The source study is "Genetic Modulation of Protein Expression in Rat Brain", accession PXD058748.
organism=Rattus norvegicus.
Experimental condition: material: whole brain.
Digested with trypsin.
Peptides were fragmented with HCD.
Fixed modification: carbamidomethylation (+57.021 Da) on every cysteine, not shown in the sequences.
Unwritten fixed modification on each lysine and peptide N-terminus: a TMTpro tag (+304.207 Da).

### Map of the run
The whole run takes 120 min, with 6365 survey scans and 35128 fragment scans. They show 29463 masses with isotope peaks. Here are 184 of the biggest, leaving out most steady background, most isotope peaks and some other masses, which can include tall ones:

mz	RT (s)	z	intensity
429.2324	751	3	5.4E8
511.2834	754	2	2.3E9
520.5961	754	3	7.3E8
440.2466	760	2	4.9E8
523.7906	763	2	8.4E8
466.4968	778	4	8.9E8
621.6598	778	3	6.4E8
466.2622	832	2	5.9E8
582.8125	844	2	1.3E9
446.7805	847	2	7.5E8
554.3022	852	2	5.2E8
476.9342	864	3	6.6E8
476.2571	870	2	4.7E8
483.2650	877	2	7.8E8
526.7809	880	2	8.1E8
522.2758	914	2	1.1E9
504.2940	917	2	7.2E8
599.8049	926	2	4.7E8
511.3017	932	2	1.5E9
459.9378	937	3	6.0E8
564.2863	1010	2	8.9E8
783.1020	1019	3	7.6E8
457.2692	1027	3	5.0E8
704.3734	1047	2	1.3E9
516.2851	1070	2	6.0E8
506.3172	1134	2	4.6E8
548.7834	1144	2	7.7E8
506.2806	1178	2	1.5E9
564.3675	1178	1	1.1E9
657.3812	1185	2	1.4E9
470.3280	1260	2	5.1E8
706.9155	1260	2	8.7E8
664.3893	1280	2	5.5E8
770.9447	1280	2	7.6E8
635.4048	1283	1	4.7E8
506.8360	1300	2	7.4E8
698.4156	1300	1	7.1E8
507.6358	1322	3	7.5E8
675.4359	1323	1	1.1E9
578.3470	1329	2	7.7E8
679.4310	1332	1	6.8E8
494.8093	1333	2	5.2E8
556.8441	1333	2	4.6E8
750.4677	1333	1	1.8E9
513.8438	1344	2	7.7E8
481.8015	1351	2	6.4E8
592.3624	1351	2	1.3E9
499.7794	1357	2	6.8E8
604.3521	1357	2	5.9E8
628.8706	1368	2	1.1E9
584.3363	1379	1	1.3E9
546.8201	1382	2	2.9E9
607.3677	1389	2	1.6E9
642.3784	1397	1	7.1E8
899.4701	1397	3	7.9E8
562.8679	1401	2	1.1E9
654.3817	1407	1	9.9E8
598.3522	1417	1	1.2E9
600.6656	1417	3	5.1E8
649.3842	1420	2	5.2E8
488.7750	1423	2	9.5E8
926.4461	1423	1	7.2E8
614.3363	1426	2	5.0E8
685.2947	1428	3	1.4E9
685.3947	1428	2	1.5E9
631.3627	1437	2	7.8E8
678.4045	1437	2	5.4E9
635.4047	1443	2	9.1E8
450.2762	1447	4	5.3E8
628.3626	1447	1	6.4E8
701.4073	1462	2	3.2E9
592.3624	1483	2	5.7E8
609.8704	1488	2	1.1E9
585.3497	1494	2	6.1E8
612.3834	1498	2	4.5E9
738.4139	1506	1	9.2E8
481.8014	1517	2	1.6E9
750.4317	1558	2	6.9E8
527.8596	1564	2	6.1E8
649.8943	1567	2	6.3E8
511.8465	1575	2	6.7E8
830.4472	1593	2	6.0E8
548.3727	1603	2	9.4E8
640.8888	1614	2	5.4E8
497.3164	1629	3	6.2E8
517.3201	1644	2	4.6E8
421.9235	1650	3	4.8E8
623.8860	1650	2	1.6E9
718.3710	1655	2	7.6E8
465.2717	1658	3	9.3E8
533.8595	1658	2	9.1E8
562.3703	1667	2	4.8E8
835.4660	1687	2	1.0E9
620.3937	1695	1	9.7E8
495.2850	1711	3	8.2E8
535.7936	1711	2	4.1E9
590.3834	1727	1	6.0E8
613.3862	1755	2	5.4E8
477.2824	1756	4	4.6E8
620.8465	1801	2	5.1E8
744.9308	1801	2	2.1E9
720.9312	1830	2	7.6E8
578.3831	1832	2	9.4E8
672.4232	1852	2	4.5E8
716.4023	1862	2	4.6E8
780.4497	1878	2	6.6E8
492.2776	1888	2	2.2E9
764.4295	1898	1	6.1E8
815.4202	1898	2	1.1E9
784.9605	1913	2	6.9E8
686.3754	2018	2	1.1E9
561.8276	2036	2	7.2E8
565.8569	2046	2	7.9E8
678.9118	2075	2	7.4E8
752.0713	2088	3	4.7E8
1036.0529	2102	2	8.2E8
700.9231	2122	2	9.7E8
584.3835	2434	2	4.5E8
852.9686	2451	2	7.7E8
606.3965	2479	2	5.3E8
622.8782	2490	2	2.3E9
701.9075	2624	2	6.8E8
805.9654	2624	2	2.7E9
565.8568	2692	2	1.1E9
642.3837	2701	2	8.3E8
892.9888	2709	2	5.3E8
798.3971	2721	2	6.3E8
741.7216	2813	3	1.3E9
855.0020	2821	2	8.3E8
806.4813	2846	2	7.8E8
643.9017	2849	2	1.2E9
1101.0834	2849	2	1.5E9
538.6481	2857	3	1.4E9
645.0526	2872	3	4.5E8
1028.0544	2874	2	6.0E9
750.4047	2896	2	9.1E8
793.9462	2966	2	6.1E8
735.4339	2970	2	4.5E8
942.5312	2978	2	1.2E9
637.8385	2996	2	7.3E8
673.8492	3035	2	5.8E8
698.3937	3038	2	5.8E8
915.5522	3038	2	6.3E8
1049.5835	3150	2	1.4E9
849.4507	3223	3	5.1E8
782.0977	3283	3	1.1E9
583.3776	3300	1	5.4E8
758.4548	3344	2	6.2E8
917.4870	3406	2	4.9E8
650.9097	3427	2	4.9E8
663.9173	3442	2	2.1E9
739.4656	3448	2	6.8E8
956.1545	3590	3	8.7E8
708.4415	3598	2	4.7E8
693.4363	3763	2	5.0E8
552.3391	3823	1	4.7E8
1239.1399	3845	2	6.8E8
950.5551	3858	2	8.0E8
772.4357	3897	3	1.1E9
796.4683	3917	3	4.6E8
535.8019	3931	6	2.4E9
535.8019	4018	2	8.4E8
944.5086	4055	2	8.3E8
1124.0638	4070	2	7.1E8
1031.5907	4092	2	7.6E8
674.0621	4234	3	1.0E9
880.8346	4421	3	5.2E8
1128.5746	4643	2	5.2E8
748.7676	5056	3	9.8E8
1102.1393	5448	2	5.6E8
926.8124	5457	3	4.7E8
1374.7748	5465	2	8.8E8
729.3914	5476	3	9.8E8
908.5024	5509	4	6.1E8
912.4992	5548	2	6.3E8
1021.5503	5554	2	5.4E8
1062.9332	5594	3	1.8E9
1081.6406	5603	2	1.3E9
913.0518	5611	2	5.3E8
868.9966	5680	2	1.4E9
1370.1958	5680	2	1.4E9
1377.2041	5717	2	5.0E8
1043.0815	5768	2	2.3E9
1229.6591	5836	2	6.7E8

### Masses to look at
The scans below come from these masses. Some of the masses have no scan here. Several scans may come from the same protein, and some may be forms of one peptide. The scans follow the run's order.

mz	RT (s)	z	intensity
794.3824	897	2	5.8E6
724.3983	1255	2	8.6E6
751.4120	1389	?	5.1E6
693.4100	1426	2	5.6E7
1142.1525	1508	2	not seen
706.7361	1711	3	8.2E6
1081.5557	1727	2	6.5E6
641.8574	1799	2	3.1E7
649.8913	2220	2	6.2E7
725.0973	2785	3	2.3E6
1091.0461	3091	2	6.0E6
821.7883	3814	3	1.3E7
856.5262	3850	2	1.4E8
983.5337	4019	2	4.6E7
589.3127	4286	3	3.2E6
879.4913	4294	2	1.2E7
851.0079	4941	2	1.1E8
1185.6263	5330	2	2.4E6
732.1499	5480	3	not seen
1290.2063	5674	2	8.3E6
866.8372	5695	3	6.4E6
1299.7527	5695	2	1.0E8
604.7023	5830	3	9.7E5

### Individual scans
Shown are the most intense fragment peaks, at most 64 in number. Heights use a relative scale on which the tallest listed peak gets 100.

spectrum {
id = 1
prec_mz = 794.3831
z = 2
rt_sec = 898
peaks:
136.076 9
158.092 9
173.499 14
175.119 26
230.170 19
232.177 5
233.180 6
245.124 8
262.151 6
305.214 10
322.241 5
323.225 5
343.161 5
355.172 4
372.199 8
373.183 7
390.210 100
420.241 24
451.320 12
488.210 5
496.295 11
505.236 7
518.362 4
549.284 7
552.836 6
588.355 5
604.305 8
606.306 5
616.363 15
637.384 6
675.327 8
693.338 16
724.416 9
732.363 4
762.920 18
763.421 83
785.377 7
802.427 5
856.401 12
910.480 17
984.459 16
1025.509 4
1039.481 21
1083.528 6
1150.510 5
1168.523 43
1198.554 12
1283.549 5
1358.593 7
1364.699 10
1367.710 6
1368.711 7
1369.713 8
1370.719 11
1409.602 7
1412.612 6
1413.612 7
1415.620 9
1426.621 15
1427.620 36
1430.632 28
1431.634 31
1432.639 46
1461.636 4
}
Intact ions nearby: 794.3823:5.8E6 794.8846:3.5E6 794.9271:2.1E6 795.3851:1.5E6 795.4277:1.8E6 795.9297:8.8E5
Interpreted peaks: immonium Y 136.076, y1-NH3 158.092, y1 175.119, y2-NH3 245.124, y2 262.151, cleaved tag 305.214, int(QVD) 343.161, y3-H2O 372.199, y3-NH3 373.183, y3 390.210, b1 420.241, y4-NH3 488.210, y4 505.236, b2 549.284, y5 604.305, b3 606.306, b4-H2O 675.327, b4 693.338, y6 732.363, p-H2O++ 785.377, b5 856.401, b6 984.459, y9 1039.481, b7 1083.528, y10-H2O 1150.510, y10 1168.523, b8 1198.554
Sequences that fit:
1. DEGSYQVDQSR [near certain]

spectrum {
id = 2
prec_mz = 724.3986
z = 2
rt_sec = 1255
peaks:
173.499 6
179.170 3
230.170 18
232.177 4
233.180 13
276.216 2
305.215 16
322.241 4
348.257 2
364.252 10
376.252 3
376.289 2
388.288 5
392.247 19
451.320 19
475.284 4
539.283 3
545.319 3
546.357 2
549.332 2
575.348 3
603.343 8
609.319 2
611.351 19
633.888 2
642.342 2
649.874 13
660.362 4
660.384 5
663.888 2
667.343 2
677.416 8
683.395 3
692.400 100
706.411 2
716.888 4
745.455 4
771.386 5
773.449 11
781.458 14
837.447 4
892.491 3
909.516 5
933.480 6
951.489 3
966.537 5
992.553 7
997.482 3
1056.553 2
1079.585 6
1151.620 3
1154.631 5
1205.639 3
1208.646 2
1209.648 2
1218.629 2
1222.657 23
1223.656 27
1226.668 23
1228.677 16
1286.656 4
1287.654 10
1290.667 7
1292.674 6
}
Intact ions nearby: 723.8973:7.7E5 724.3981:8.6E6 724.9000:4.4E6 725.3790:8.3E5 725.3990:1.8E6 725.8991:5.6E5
Interpreted peaks: cleaved tag 305.215, a1 364.252, b1 392.247, y1 451.320, b3 642.342, y3-NH3 660.384, y3 677.416, b4 771.386, b6 997.482, y6 1056.553
Sequences that fit:
1. SYSEPEK [very likely]

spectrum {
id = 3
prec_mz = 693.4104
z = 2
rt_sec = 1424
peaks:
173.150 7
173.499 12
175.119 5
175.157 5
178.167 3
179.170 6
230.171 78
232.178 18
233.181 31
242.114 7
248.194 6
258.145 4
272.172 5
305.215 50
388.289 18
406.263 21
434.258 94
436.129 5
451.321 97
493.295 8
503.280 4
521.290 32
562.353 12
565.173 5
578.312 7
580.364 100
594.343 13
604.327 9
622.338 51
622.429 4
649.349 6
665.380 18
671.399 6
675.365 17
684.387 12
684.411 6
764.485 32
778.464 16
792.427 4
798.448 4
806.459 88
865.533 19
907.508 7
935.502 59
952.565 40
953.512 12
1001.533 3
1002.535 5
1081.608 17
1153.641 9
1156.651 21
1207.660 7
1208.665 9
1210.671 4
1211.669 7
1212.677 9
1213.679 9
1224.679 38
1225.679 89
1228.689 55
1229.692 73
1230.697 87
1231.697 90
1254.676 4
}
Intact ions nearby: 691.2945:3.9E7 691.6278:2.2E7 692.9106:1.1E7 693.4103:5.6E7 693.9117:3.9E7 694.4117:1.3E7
Interpreted peaks: cleaved tag 305.215, a1 406.263, b1 434.258, y1 451.321, a2 493.295, b2-H2O 503.280, b2 521.290, y2-H2O 562.353, y2 580.364, a3 594.343, b3-H2O 604.327, b3 622.338, b4-H2O 675.365, p-H2O++ 684.411, y4 764.485, a5 778.464, b5 806.459, y5 865.533, a6 907.508, b6 935.502, y6 952.565
Sequences that fit:
1. ESTAIEK [very likely]

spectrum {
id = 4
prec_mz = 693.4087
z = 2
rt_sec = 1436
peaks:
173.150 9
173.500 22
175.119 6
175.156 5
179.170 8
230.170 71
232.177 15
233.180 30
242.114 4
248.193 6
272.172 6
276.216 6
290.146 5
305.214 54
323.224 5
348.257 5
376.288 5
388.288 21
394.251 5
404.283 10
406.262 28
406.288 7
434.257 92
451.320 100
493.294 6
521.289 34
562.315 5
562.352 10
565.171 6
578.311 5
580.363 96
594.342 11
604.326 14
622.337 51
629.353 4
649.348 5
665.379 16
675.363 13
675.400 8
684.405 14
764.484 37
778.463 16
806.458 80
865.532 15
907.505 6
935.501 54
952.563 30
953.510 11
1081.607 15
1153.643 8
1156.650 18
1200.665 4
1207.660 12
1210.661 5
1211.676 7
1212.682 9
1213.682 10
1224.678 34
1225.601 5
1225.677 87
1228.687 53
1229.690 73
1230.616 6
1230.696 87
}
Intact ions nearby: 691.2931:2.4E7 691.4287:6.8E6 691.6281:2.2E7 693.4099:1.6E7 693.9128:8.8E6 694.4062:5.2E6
The same precursor as scan 3 and at about the same time. Shared peaks include that scan's b3, b5, b6, y1, y2, y4, y5 and y6.
Interpreted peaks: cleaved tag 305.214, a1 406.262, b1 434.257, y1 451.320, a2 493.294, b2 521.289, y2-H2O 562.352, y2 580.363, a3 594.342, b3-H2O 604.326, b3 622.337, b4-H2O 675.363, p-H2O++ 684.405, y4 764.484, a5 778.463, b5 806.458, y5 865.532, a6 907.505, b6 935.501, y6 952.563
Sequences that fit:
1. ESTAIEK [very likely]

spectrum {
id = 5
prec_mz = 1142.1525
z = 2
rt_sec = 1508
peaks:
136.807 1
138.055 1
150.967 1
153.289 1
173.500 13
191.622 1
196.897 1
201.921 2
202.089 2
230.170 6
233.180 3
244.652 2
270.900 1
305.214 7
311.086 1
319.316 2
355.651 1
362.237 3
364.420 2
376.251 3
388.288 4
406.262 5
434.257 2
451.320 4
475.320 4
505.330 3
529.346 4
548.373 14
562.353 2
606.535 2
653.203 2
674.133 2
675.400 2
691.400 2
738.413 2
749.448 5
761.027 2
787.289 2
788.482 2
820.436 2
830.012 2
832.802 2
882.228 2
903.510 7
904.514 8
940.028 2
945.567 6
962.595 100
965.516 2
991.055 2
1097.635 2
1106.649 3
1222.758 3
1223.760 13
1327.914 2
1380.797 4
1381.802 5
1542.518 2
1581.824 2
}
Interpreted peaks: cleaved tag 305.214, b1 406.262, y1 451.320, b2 505.330, y2 548.373, b3 562.353, b4 691.400, b5 820.436, y5 903.510, y5 isotope 904.514, b7 1380.797, b7 isotope 1381.802
Sequences that fit:
1. TVGEEQKPEEPK [near certain]

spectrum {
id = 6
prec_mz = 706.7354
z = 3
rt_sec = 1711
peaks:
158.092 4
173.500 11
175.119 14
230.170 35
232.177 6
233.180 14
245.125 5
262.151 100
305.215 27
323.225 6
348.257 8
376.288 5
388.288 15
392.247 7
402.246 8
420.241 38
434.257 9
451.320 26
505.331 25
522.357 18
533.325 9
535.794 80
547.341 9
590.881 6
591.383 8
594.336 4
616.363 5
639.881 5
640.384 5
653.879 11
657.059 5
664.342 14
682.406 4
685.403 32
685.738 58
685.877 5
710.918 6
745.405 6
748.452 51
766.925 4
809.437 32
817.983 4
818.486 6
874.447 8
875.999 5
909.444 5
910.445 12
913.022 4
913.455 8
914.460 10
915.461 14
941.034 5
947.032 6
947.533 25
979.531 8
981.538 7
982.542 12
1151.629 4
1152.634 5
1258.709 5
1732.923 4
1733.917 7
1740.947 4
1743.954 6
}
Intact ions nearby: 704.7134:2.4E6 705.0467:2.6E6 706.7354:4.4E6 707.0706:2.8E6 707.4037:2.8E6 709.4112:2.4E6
Interpreted peaks: cleaved tag 305.215, a1 392.247, b1 420.241, y1 451.320, a2 505.331, y2 522.357, b2 533.325, y5++ 590.881, y5++ isotope 591.383, b3-CH4SO 616.363, p-CH4SO+++ 685.403, p-CH4SO+++ isotope 685.738, b6++ 685.877, y7-H2O++ 710.918, b4-CH4SO 745.405, y4 748.452, b5-CH4SO 874.447
Sequences that fit:
1. DIM(+15.99)EEKPEAK [near certain]

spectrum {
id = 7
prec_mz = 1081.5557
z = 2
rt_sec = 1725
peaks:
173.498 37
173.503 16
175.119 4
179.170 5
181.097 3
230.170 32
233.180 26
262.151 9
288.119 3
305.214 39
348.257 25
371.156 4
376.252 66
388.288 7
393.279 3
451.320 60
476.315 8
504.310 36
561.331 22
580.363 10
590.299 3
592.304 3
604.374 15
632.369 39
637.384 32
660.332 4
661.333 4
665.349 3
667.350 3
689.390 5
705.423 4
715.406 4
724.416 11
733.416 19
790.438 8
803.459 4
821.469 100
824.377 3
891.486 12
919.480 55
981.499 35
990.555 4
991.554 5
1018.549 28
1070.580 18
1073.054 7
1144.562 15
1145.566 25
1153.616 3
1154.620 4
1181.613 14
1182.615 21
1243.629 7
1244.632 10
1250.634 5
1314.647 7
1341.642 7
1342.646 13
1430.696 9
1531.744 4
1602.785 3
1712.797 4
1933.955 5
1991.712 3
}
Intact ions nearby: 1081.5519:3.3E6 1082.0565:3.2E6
Interpreted peaks: int(TGE) 288.119, cleaved tag 305.214, a1 348.257, int(PSGE) 371.156, b1 376.252, y1 451.320, a2 476.315, b2 504.310, b3 561.331, y2 580.363, a4 604.374, b4 632.369, y3 637.384, a5 705.423, b5-H2O 715.406, y4 724.416, b5 733.416, b6 790.438, y5-H2O 803.459, y5 821.469, a7 891.486, b7 919.480, y6 981.499, a8 990.555, a8 isotope 991.554, b8 1018.549, y7 1144.562, a9 1153.616, a9 isotope 1154.620, b9 1181.613, b9 isotope 1182.615, y8 1243.629, y8 isotope 1244.632, b10 1341.642
Sequences that fit:
1. AQGATGEVYCPSGEK [near certain]

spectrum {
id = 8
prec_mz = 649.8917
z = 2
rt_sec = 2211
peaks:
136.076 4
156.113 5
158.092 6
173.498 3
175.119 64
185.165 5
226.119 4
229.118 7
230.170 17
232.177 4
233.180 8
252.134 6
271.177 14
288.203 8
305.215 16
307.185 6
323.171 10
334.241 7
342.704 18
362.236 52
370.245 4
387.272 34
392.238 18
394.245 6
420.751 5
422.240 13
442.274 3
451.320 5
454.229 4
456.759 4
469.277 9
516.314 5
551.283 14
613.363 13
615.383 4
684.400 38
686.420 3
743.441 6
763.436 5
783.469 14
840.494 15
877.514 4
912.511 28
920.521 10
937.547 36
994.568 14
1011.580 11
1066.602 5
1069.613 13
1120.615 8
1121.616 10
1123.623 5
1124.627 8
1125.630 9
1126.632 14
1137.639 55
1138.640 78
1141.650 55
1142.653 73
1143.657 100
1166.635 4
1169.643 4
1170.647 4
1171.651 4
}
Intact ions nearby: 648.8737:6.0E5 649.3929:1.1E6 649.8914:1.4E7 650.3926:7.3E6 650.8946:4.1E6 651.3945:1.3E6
Interpreted peaks: y1-NH3 158.092, y1 175.119, int(PGA) 226.119, int(PPG) 252.134, y2-NH3 271.177, y2 288.203, cleaved tag 305.215, int(PPGA) 323.171, a1 334.241, b1 362.236, y3-NH3 370.245, y3 387.272, y8++ 420.751, int(PPGAV) 422.240, int(PGAVE) 454.229, y9++ 469.277, y4 516.314, int(PPGAVE) 551.283, b4 613.363, y5 615.383, b5 684.400, y6 686.420, y7 743.441, b6 783.469, y8 840.494, b7 912.511, y9-NH3 920.521, y9 937.547, b8 1011.580
Sequences that fit:
1. GPPGAVEVIR [near certain]

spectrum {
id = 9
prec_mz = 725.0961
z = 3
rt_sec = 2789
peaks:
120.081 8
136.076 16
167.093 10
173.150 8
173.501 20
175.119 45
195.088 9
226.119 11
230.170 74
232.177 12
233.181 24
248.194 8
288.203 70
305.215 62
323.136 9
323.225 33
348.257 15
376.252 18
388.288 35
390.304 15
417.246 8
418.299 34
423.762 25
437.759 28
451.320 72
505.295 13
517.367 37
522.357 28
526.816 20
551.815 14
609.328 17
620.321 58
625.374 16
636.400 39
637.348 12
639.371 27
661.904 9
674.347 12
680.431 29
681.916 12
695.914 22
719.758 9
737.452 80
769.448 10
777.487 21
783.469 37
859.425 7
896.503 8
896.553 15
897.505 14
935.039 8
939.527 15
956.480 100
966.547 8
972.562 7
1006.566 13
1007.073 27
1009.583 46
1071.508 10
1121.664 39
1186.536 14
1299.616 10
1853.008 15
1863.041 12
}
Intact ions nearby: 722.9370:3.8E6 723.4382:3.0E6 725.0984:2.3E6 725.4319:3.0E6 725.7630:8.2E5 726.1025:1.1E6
Interpreted peaks: immonium F 120.081, cleaved tag 305.215, a1 348.257, b1 376.252, y1 451.320, b2 505.295, y2 522.357, b4++ 526.816, b3 620.321, y3 636.400, b6++ 639.371, b7++ 695.914, b8++ 769.448, y8++ 777.487, y4 783.469, y5 896.553, y7 1121.664
Sequences that fit:
1. AEDKPQLFNAK [near certain]
Looks chimeric with: IVYGHLDDPANQEIER (3+), giving y1 175.119, y3 417.246, b2 517.367, y5 674.347, b3 680.431, b4 737.452, y7 859.425, y8 956.480, y9 1071.508, y10 1186.536, y11 1299.616

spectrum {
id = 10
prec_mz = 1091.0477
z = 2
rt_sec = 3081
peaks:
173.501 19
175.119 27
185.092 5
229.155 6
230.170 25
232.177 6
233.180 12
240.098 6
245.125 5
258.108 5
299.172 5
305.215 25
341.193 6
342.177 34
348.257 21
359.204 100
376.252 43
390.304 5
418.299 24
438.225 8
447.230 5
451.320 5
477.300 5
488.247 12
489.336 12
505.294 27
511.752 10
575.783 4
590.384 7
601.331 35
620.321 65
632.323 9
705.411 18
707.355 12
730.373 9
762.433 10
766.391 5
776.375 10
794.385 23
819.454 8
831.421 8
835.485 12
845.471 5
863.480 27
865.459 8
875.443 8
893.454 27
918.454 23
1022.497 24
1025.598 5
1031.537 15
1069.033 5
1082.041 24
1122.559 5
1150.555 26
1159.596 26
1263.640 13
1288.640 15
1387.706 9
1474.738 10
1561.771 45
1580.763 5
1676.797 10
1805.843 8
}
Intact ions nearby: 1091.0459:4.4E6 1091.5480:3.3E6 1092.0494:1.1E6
Interpreted peaks: y1 175.119, int(PS) 185.092, int(EQ-H2O) 240.098, y2-NH3 245.125, int(EQ) 258.108, cleaved tag 305.215, y3-H2O 341.193, y3-NH3 342.177, a1 348.257, y3 359.204, b1 376.252, a2 477.300, y4 488.247, b2 505.294, y5 601.331, b3 620.321, b4 707.355, y6 730.373, a5 766.391, b5-H2O 776.375, b5 794.385, y7 831.421, a6 865.459, b6-H2O 875.443, b6 893.454, y8 918.454, b7 1022.497, y9 1031.537, p-H2O++ 1082.041, a8 1122.559, b8 1150.555, y10 1159.596, b9 1263.640, y11 1288.640, y12 1387.706, y13 1474.738, y14 1561.771, b12 1580.763, y15 1676.797, y16 1805.843
Sequences that fit:
1. AEDSSVEQLSTEIEPSR [near certain]

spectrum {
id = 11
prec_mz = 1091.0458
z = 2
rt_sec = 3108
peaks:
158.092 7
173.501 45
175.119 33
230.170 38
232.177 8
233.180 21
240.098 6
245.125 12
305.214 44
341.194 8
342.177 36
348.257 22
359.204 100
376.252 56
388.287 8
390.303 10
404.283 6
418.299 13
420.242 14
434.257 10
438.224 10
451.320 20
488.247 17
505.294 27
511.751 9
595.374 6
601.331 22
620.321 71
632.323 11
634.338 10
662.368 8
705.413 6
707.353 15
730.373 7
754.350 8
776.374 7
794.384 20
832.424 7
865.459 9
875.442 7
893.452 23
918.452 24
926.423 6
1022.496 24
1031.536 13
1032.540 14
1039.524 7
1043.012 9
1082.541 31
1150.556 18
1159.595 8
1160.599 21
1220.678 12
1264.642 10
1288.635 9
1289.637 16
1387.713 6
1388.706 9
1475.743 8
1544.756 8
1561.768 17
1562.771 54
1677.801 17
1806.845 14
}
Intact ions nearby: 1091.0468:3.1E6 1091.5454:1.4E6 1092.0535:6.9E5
Same precursor as scan 10 and at about the same time. The peaks in common include that scan's y5, y6, y8, y9, y10, y11, y12 and y14.
Interpreted peaks: y1-NH3 158.092, y1 175.119, y2-NH3 245.125, cleaved tag 305.214, y3-H2O 341.194, y3-NH3 342.177, a1 348.257, y3 359.204, b1 376.252, y4 488.247, b2 505.294, y5 601.331, b3 620.321, b4 707.353, y6 730.373, b5-H2O 776.374, b5 794.384, a6 865.459, b6-H2O 875.442, b6 893.452, y8 918.452, b7 1022.496, y9 1031.536, y9 isotope 1032.540, p-NH3++ 1082.541, b8 1150.556, y10 1159.595, y11 1288.635, y12 1387.713, y12 isotope 1388.706, y14-NH3 1544.756, y14 1561.768
Sequences that fit:
1. AEDSSVEQLSTEIEPSR [near certain]

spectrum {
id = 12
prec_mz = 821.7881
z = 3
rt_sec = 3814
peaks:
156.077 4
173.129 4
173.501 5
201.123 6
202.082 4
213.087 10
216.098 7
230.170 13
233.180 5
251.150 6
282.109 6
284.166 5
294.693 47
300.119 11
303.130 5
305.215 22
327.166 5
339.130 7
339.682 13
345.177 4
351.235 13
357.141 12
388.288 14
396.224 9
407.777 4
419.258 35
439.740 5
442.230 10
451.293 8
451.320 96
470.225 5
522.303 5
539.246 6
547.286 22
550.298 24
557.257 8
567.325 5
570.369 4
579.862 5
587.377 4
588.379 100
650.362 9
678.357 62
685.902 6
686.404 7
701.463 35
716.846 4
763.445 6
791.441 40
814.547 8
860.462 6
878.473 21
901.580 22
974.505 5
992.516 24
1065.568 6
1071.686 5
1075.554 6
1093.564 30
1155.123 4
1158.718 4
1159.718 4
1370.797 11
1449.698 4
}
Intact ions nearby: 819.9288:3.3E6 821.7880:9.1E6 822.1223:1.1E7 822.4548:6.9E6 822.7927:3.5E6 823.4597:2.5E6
Interpreted peaks: int(LS-CO) 173.129, int(LS) 201.123, int(SN) 202.082, int(PD) 213.087, int(NT) 216.098, int(LH) 251.150, int(PDS-H2O) 282.109, y2++ 294.693, int(PDS) 300.119, int(SNT) 303.130, cleaved tag 305.215, int(SGIS) 345.177, y3++ 351.235, int(PDSG) 357.141, y4++ 407.777, b1 419.258, y5++ 451.293, y1 451.320, int(PDSGI) 470.225, a2 522.303, b2 550.298, int(PDSGIS) 557.257, y2-H2O 570.369, y8++ 579.862, y2 588.379, a3 650.362, b3 678.357, y10++ 685.902, y10++ isotope 686.404, y3 701.463, a4 763.445, b4 791.441, y4 814.547, b5-H2O 860.462, b5 878.473, y5 901.580, b6-H2O 974.505, b6 992.516, a7 1065.568, y7 1071.686, b7-H2O 1075.554, b7 1093.564, y8 1158.718, y8 isotope 1159.718, y10 1370.797, b11 1449.698
Sequences that fit:
1. NMQLSNTPDSGISLLHK [near certain]

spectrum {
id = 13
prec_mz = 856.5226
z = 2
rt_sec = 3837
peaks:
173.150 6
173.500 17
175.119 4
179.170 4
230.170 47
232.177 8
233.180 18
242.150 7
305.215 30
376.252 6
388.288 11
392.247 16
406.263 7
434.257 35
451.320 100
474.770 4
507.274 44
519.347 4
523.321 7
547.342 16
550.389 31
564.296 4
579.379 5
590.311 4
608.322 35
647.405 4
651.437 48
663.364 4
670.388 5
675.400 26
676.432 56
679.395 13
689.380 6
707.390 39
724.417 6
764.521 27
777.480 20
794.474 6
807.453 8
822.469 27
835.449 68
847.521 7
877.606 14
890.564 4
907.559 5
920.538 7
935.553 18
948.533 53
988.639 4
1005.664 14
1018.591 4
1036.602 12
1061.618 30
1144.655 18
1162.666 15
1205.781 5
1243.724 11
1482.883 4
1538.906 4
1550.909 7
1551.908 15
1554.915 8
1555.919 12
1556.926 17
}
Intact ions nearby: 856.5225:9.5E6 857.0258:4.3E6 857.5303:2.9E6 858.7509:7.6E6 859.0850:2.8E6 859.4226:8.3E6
Interpreted peaks: int(QL) 242.150, cleaved tag 305.215, b1 392.247, y1 451.320, b2 507.274, y2 550.389, b3-H2O 590.311, b3 608.322, y3 651.437, a4 679.395, b4-H2O 689.380, b4 707.390, y4 764.521, a5 807.453, b5 835.449, p-H2O++ 847.521, y5 877.606, a6 920.538, b6 948.533, y6-NH3 988.639, y6 1005.664, b7 1061.618, b8-H2O 1144.655, b8 1162.666, y8 1205.781, b9-H2O 1243.724
Sequences that fit:
1. SDTVQLLTVK [near certain]

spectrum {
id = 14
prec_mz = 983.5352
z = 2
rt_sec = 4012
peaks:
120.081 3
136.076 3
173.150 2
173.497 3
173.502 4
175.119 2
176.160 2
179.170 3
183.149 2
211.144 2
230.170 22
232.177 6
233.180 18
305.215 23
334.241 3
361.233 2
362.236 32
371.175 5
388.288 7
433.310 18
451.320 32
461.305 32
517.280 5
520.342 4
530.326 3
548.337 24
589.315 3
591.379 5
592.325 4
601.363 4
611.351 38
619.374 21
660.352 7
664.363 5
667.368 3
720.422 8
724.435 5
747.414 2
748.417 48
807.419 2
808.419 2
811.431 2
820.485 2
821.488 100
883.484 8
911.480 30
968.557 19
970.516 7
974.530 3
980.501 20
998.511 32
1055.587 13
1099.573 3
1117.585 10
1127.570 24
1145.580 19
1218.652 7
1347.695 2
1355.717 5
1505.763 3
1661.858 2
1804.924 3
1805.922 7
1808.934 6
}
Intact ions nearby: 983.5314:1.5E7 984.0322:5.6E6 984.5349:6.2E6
Interpreted peaks: immonium F 120.081, immonium Y 136.076, int(PL-CO) 183.149, int(PL) 211.144, cleaved tag 305.215, a1 334.241, b1 362.236, int(PLC) 371.175, a2 433.310, y1 451.320, b2 461.305, a3 520.342, b3-H2O 530.326, b3 548.337, a4 591.379, b4-H2O 601.363, y2 611.351, b4 619.374, a5 720.422, y3 724.435, b5 748.417, y4 821.488, a6 883.484, b6 911.480, y5 968.557, a7 970.516, p-H2O++ 974.530, b7-H2O 980.501, b7 998.511, y6 1055.587, a8 1117.585, b8-H2O 1127.570, b8 1145.580, y7 1218.652, y8 1347.695, b10 1355.717, y10 1505.763
Sequences that fit:
1. GVSAEYSFPLCK [near certain]

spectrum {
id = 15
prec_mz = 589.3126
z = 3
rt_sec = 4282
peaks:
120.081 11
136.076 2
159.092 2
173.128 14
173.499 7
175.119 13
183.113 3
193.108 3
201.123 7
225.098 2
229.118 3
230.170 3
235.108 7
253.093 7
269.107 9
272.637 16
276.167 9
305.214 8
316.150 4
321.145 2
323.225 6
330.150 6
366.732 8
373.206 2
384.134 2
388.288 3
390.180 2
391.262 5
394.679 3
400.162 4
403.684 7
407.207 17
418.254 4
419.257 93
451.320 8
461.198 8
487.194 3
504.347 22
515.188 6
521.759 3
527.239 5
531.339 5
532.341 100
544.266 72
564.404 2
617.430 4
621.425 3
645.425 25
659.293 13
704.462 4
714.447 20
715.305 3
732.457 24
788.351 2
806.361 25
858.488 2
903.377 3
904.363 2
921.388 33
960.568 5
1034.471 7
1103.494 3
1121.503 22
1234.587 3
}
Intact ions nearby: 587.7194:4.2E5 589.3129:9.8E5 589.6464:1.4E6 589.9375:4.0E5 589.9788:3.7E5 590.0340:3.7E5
Interpreted peaks: immonium F 120.081, int(LS-CO) 173.128, y1 175.119, int(LS-H2O) 183.113, int(LS) 201.123, int(DH-CO) 225.098, int(ID) 229.118, int(DH) 253.093, int(HM) 269.107, y4++ 272.637, y2 276.167, cleaved tag 305.214, int(SID) 316.150, y5-H2O++ 321.145, y5++ 330.150, int(DHM) 384.134, y3-NH3 390.180, a1 391.262, y6-H2O++ 394.679, int(FDH) 400.162, y6++ 403.684, y3 407.207, b1 419.257, y7++ 461.198, a2 504.347, int(DFDH) 515.188, y4-NH3 527.239, b2 532.341, y4 544.266, a3 617.430, b3 645.425, y5 659.293, a4 704.462, b4-H2O 714.447, b4 732.457, y6-H2O 788.351, y6 806.361, y7-H2O 903.377, y7-NH3 904.363, y7 921.388, b6 960.568, y8 1034.471, y9-H2O 1103.494, y9 1121.503, y10 1234.587
Sequences that fit:
1. NLLSIDFDHMTR [near certain]

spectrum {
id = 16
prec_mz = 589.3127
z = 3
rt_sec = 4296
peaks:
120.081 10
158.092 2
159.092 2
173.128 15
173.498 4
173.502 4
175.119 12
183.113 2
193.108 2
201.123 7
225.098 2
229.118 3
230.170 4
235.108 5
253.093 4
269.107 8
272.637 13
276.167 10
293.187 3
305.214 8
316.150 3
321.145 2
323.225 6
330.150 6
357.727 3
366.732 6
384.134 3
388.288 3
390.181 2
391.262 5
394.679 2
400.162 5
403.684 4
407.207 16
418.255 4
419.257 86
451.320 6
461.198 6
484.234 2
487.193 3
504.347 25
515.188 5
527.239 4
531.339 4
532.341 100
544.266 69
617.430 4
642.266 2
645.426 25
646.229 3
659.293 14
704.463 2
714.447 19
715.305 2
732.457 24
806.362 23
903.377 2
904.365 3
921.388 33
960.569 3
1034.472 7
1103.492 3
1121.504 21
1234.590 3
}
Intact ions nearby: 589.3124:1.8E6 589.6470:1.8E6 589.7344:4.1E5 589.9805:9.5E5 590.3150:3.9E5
The same precursor as scan 15 and at about the same time. Recurring here: that scan's y5++, y6, y6++, y7, y7++, y8, y9 and y10.
Interpreted peaks: immonium F 120.081, y1-NH3 158.092, int(LS-CO) 173.128, y1 175.119, int(LS-H2O) 183.113, int(LS) 201.123, int(DH-CO) 225.098, int(ID) 229.118, int(DH) 253.093, int(HM) 269.107, y4++ 272.637, y2 276.167, cleaved tag 305.214, int(SID) 316.150, y5-H2O++ 321.145, y5++ 330.150, int(DHM) 384.134, y3-NH3 390.181, a1 391.262, y6-H2O++ 394.679, int(FDH) 400.162, y6++ 403.684, y3 407.207, b1 419.257, y7++ 461.198, a2 504.347, int(DFDH) 515.188, y4-NH3 527.239, b2 532.341, y4 544.266, a3 617.430, y5-NH3 642.266, b3 645.426, y5 659.293, a4 704.463, b4-H2O 714.447, b4 732.457, y6 806.362, y7-H2O 903.377, y7-NH3 904.365, y7 921.388, b6 960.569, y8 1034.472, y9-H2O 1103.492, y9 1121.504, y10 1234.590
Sequences that fit:
1. NLLSIDFDHMTR [near certain]

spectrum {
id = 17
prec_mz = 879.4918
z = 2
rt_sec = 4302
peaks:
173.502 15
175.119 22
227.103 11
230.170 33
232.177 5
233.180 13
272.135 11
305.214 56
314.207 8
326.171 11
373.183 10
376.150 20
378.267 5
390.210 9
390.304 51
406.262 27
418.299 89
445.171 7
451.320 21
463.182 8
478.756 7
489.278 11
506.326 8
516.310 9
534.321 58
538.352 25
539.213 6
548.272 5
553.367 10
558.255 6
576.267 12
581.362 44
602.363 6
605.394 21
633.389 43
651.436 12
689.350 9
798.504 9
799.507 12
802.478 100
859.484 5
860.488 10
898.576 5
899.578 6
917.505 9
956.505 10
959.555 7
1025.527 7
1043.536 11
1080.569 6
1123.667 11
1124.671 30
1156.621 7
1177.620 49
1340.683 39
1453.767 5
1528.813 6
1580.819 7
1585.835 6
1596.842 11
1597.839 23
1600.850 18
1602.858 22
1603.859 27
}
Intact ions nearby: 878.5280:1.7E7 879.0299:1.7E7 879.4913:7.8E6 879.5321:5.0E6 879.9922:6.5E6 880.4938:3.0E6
Interpreted peaks: y1 175.119, y2-NH3 272.135, cleaved tag 305.214, int(SLI) 314.207, y3-NH3 373.183, int(PYD) 376.150, y3 390.210, a1 390.304, b1 418.299, int(PYDS) 463.182, y4 489.278, int(YPYD) 539.213, a2 553.367, int(PYDSL) 576.267, b2 581.362, y5 602.363, int(PYDSLI) 689.350, y7 802.478, y8 917.505, b5 956.505, b6-H2O 1025.527, b6 1043.536, y9 1080.569, b7 1156.621, y10 1177.620, y11 1340.683
Sequences that fit:
1. IYPYDSLIVTNR [near certain]
Looks chimeric with: TQVPEVFLSK (2+), giving y1 451.320, b2 534.321, y2 538.352, b3 633.389, y3 651.436, y4 798.504, b5 859.484, y7 1123.667

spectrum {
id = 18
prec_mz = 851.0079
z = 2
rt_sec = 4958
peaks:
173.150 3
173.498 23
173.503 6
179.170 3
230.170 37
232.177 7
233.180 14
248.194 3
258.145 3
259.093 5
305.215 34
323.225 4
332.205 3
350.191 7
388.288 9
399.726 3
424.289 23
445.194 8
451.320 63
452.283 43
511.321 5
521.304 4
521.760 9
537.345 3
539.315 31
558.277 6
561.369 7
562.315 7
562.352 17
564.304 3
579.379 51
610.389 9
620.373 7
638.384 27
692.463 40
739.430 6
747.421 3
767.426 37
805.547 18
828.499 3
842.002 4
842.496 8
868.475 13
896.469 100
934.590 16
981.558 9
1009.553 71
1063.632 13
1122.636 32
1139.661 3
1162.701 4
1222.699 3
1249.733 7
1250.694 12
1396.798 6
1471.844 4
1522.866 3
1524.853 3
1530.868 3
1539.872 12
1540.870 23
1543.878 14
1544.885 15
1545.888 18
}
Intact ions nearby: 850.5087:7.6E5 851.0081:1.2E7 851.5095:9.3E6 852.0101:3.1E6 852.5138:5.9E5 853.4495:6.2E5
Interpreted peaks: int(EE) 259.093, cleaved tag 305.215, a1 424.289, int(SVEE) 445.194, y1 451.320, b1 452.283, a2 511.321, b2-H2O 521.304, b2 539.315, y2-H2O 561.369, y2-NH3 562.352, y2 579.379, a3 610.389, b3-H2O 620.373, b3 638.384, y3 692.463, a4 739.430, b4 767.426, y4 805.547, p-H2O++ 842.002, p-NH3++ 842.496, a5 868.475, b5 896.469, y5 934.590, a6 981.558, b6 1009.553, y6 1063.632, b7 1122.636, y7 1162.701, a8 1222.699, y8 1249.733, b8 1250.694
Sequences that fit:
1. FSVEEIIQK [near certain]

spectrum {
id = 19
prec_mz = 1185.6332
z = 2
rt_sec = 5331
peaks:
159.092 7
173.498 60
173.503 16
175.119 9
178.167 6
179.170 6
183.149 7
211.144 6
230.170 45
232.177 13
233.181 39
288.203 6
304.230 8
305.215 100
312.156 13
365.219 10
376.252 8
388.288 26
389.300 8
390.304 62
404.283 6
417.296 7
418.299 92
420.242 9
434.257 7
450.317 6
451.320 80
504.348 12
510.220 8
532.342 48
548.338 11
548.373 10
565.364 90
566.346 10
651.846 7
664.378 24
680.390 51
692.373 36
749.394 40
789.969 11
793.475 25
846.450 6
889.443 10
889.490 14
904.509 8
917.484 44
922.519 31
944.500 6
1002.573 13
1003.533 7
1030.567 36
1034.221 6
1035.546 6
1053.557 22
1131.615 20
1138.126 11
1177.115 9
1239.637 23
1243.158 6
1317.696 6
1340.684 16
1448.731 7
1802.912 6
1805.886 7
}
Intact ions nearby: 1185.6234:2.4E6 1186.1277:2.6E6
Interpreted peaks: immonium W 159.092, cleaved tag 305.215, a1 390.304, b1 418.299, y1 451.320, a2 504.348, b2 532.342, y2-NH3 548.338, y2 565.364, a3 664.378, y3 680.390, b3 692.373, b4 749.394, y4 793.475, b5 846.450, a6 889.490, y5-H2O 904.509, b6 917.484, y5 922.519, a7 1002.573, b7 1030.567, y6-H2O 1035.546, y6 1053.557, b8 1131.615, p-NH3++ 1177.115, y7 1239.637, b9 1317.696, y8 1340.684, b10 1448.731, b13 1805.886
Sequences that fit:
1. INCGPALTWMEIDNK [very likely]

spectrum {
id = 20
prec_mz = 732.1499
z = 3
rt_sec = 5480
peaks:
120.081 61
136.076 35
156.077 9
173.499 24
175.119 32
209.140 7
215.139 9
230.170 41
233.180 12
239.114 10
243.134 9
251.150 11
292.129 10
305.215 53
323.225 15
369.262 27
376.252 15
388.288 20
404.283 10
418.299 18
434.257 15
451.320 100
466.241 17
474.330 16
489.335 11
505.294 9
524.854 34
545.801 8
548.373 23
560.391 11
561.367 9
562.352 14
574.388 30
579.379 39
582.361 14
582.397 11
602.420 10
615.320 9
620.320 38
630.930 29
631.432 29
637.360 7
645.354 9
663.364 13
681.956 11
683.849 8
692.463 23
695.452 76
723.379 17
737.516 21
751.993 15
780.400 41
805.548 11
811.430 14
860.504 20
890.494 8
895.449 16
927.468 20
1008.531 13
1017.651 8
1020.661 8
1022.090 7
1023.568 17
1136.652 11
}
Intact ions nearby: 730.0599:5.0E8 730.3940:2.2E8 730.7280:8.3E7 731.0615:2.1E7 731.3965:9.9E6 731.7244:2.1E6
Interpreted peaks: cleaved tag 305.215, b1++ 369.262, y1 451.320, b3++ 474.330, b4++ 524.854, y2-H2O 561.367, y2-NH3 562.352, b5++ 574.388, y2 579.379, b6++ 630.930, b6++ isotope 631.432, y3 692.463, b7++ 695.452, b1 737.516, b8++ 751.993, y4 805.548
Sequences that fit:
1. KPITVLEILQK [near certain]
Looks chimeric with: AIIEEYLHLNDMK (3+), giving b2 489.335, y2 582.361, b3 602.420, y4 811.430, b5 860.504, b6 1023.568, b7 1136.652

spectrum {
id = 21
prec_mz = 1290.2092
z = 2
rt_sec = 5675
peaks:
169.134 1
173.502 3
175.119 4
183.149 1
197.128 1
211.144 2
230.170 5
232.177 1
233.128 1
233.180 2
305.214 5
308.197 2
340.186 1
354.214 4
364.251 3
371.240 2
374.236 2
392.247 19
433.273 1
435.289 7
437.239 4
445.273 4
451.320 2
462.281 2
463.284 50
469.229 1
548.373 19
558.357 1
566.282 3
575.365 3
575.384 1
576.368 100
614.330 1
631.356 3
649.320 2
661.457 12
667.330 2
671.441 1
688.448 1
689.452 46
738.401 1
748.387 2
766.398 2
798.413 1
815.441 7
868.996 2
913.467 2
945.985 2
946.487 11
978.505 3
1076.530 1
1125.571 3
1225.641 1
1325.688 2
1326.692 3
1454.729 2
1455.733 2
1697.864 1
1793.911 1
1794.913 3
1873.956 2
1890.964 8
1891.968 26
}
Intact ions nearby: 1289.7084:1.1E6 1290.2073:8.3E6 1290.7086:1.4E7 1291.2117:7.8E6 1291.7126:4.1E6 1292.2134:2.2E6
Interpreted peaks: int(PV-CO) 169.134, y1 175.119, int(IP-CO) 183.149, int(PV) 197.128, int(IP) 211.144, cleaved tag 305.214, int(IPP) 308.197, int(PLE) 340.186, y3-NH3 354.214, a1 364.251, y3 371.240, b1 392.247, a2 435.289, int(PPLE) 437.239, b2-H2O 445.273, b2 463.284, int(PLEE) 469.229, a3 548.373, b3-H2O 558.357, int(PPLEE) 566.282, b3 576.368, y5-NH3 614.330, y5 631.356, a4 661.457, int(PPLEET) 667.330, b4-H2O 671.441, b4 689.452, y7-NH3 798.413, y7 815.441, y16++ 945.985, y8 978.505, y9 1125.571, y11 1325.688, y11 isotope 1326.692, y12 1454.729, y12 isotope 1455.733, y15 1793.911, y16 1890.964
Sequences that fit:
1. SALIPPLEETVFYPSPYPVR [near certain]

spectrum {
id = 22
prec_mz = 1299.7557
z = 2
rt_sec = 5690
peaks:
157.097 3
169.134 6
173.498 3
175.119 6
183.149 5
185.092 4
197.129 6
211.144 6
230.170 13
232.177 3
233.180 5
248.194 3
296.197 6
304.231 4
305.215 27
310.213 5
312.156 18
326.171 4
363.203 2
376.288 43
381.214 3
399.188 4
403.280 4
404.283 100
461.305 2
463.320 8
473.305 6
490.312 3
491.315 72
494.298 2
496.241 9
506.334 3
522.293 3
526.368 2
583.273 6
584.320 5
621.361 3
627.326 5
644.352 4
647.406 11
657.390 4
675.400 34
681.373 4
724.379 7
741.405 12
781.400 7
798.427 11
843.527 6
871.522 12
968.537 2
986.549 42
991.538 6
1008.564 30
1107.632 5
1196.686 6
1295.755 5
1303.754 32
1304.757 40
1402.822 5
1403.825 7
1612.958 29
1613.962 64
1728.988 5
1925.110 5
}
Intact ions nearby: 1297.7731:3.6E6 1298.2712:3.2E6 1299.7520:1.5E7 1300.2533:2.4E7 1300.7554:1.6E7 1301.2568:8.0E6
Interpreted peaks: int(SP-CO) 157.097, int(PV-CO) 169.134, y1 175.119, int(PI-CO) 183.149, int(SP) 185.092, int(PV) 197.129, int(PI) 211.144, int(VPV) 296.197, cleaved tag 305.215, int(PIV) 310.213, int(PVD) 312.156, int(DPI) 326.171, int(PPPA) 363.203, a1 376.288, int(PSPV) 381.214, int(SPVD) 399.188, b1 404.283, a2 463.320, b2-H2O 473.305, b2 491.315, int(PSPVD) 496.241, int(PIVPV) 506.334, int(PVDPI) 522.293, int(PVDPIV) 621.361, y6-NH3 627.326, y6 644.352, a4 647.406, b4-H2O 657.390, b4 675.400, y7-NH3 724.379, y7 741.405, y8-NH3 781.400, y8 798.427, a6 843.527, b6 871.522, b7-H2O 968.537, b7 986.549, y10-NH3 991.538, y10 1008.564, y11 1107.632, b9 1196.686, b10 1295.755, y13 1303.754, y13 isotope 1304.757, y14 1402.822, y14 isotope 1403.825, y16 1612.958
Sequences that fit:
1. VSPSPVDPIVPVVPIGPPPAGFR [near certain]

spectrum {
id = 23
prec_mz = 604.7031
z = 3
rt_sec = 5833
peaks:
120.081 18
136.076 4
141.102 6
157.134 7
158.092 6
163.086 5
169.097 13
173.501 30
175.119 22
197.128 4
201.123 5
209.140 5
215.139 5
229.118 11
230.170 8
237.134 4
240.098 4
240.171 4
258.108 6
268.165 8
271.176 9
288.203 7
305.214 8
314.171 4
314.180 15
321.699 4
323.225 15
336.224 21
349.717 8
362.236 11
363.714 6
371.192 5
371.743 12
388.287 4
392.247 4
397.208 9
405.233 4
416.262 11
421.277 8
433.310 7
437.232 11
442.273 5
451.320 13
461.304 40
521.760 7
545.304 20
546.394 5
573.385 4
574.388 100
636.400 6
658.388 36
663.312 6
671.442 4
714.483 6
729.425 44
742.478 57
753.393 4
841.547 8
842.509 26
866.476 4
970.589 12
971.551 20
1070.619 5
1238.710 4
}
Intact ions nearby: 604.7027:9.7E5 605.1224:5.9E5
Interpreted peaks: int(PA-CO) 141.102, y1-NH3 158.092, int(PA) 169.097, y1 175.119, int(VE-CO) 201.123, int(VE) 229.118, int(EQ-H2O) 240.098, int(EQ) 258.108, int(PAV) 268.165, y2-NH3 271.176, y2 288.203, cleaved tag 305.214, int(ELA) 314.171, b1 362.236, int(IEQ) 371.192, int(PAVE) 397.208, y3 416.262, a2 433.310, b2 461.304, y4 545.304, a3 546.394, b3 574.388, y5 658.388, b4 671.442, a5 714.483, y6 729.425, b5 742.478, b6 841.547, y7 842.509, b7 970.589, y8 971.551, y9 1070.619, y11 1238.710
Sequences that fit:
1. GVLPAVELAIEQIR [near certain]

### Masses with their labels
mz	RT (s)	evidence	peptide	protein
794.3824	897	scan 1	DEGSYQVDQSR	Nrxn2
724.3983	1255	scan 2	SYSEPEK	Shroom2
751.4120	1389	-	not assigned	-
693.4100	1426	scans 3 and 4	ESTAIEK	Akap12
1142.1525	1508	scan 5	TVGEEQKPEEPK	Akap12
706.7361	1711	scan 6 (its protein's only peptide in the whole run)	DIM(+15.99)EEKPEAK	Cox19 (rests on one peptide)
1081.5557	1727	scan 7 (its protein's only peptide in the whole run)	AQGATGEVYCPSGEK	Irf2bpl (rests on one peptide)
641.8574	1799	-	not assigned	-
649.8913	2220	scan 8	GPPGAVEVIR	Nrxn2
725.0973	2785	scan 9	AEDKPQLFNAK	Fam171b
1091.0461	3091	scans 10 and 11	AEDSSVEQLSTEIEPSR	Akap12
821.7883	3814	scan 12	NMQLSNTPDSGISLLHK	Itsn2
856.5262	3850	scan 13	SDTVQLLTVK	Akap12
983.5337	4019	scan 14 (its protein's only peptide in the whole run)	GVSAEYSFPLCK	Samm50 (rests on one peptide)
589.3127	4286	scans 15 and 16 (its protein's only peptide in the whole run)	NLLSIDFDHMTR	Tenm1 (rests on one peptide)
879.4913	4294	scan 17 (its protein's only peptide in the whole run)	IYPYDSLIVTNR	Ablim2 (rests on one peptide)
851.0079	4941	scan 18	FSVEEIIQK	Lxn
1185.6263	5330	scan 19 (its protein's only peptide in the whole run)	INCGPALTWMEIDNK	Arhgap32 (rests on one peptide)
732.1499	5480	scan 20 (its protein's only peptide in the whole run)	KPITVLEILQK	Reck (rests on one peptide)
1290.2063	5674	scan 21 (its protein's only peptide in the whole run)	SALIPPLEETVFYPSPYPVR	Parl (rests on one peptide)
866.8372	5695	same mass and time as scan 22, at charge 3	VSPSPVDPIVPVVPIGPPPAGFR	Pc
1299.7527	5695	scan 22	VSPSPVDPIVPVVPIGPPPAGFR	Pc
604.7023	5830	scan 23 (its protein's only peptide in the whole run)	GVLPAVELAIEQIR	Gabbr2 (rests on one peptide)

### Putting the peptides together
- Scans 1 and 8: 2 peptides of Neurexin-2 (Nrxn2, Q63374). These scans cover residues 1624-1633 and 1667-1677 of its 1715 residues.
- Scans 3, 4, 5, 10, 11 and 13: 4 peptides of A-kinase anchor protein 12 (Akap12, Q5QD51). These scans cover residues 175-184, 646-657, 767-783 and 1482-1488 of its 1687 residues.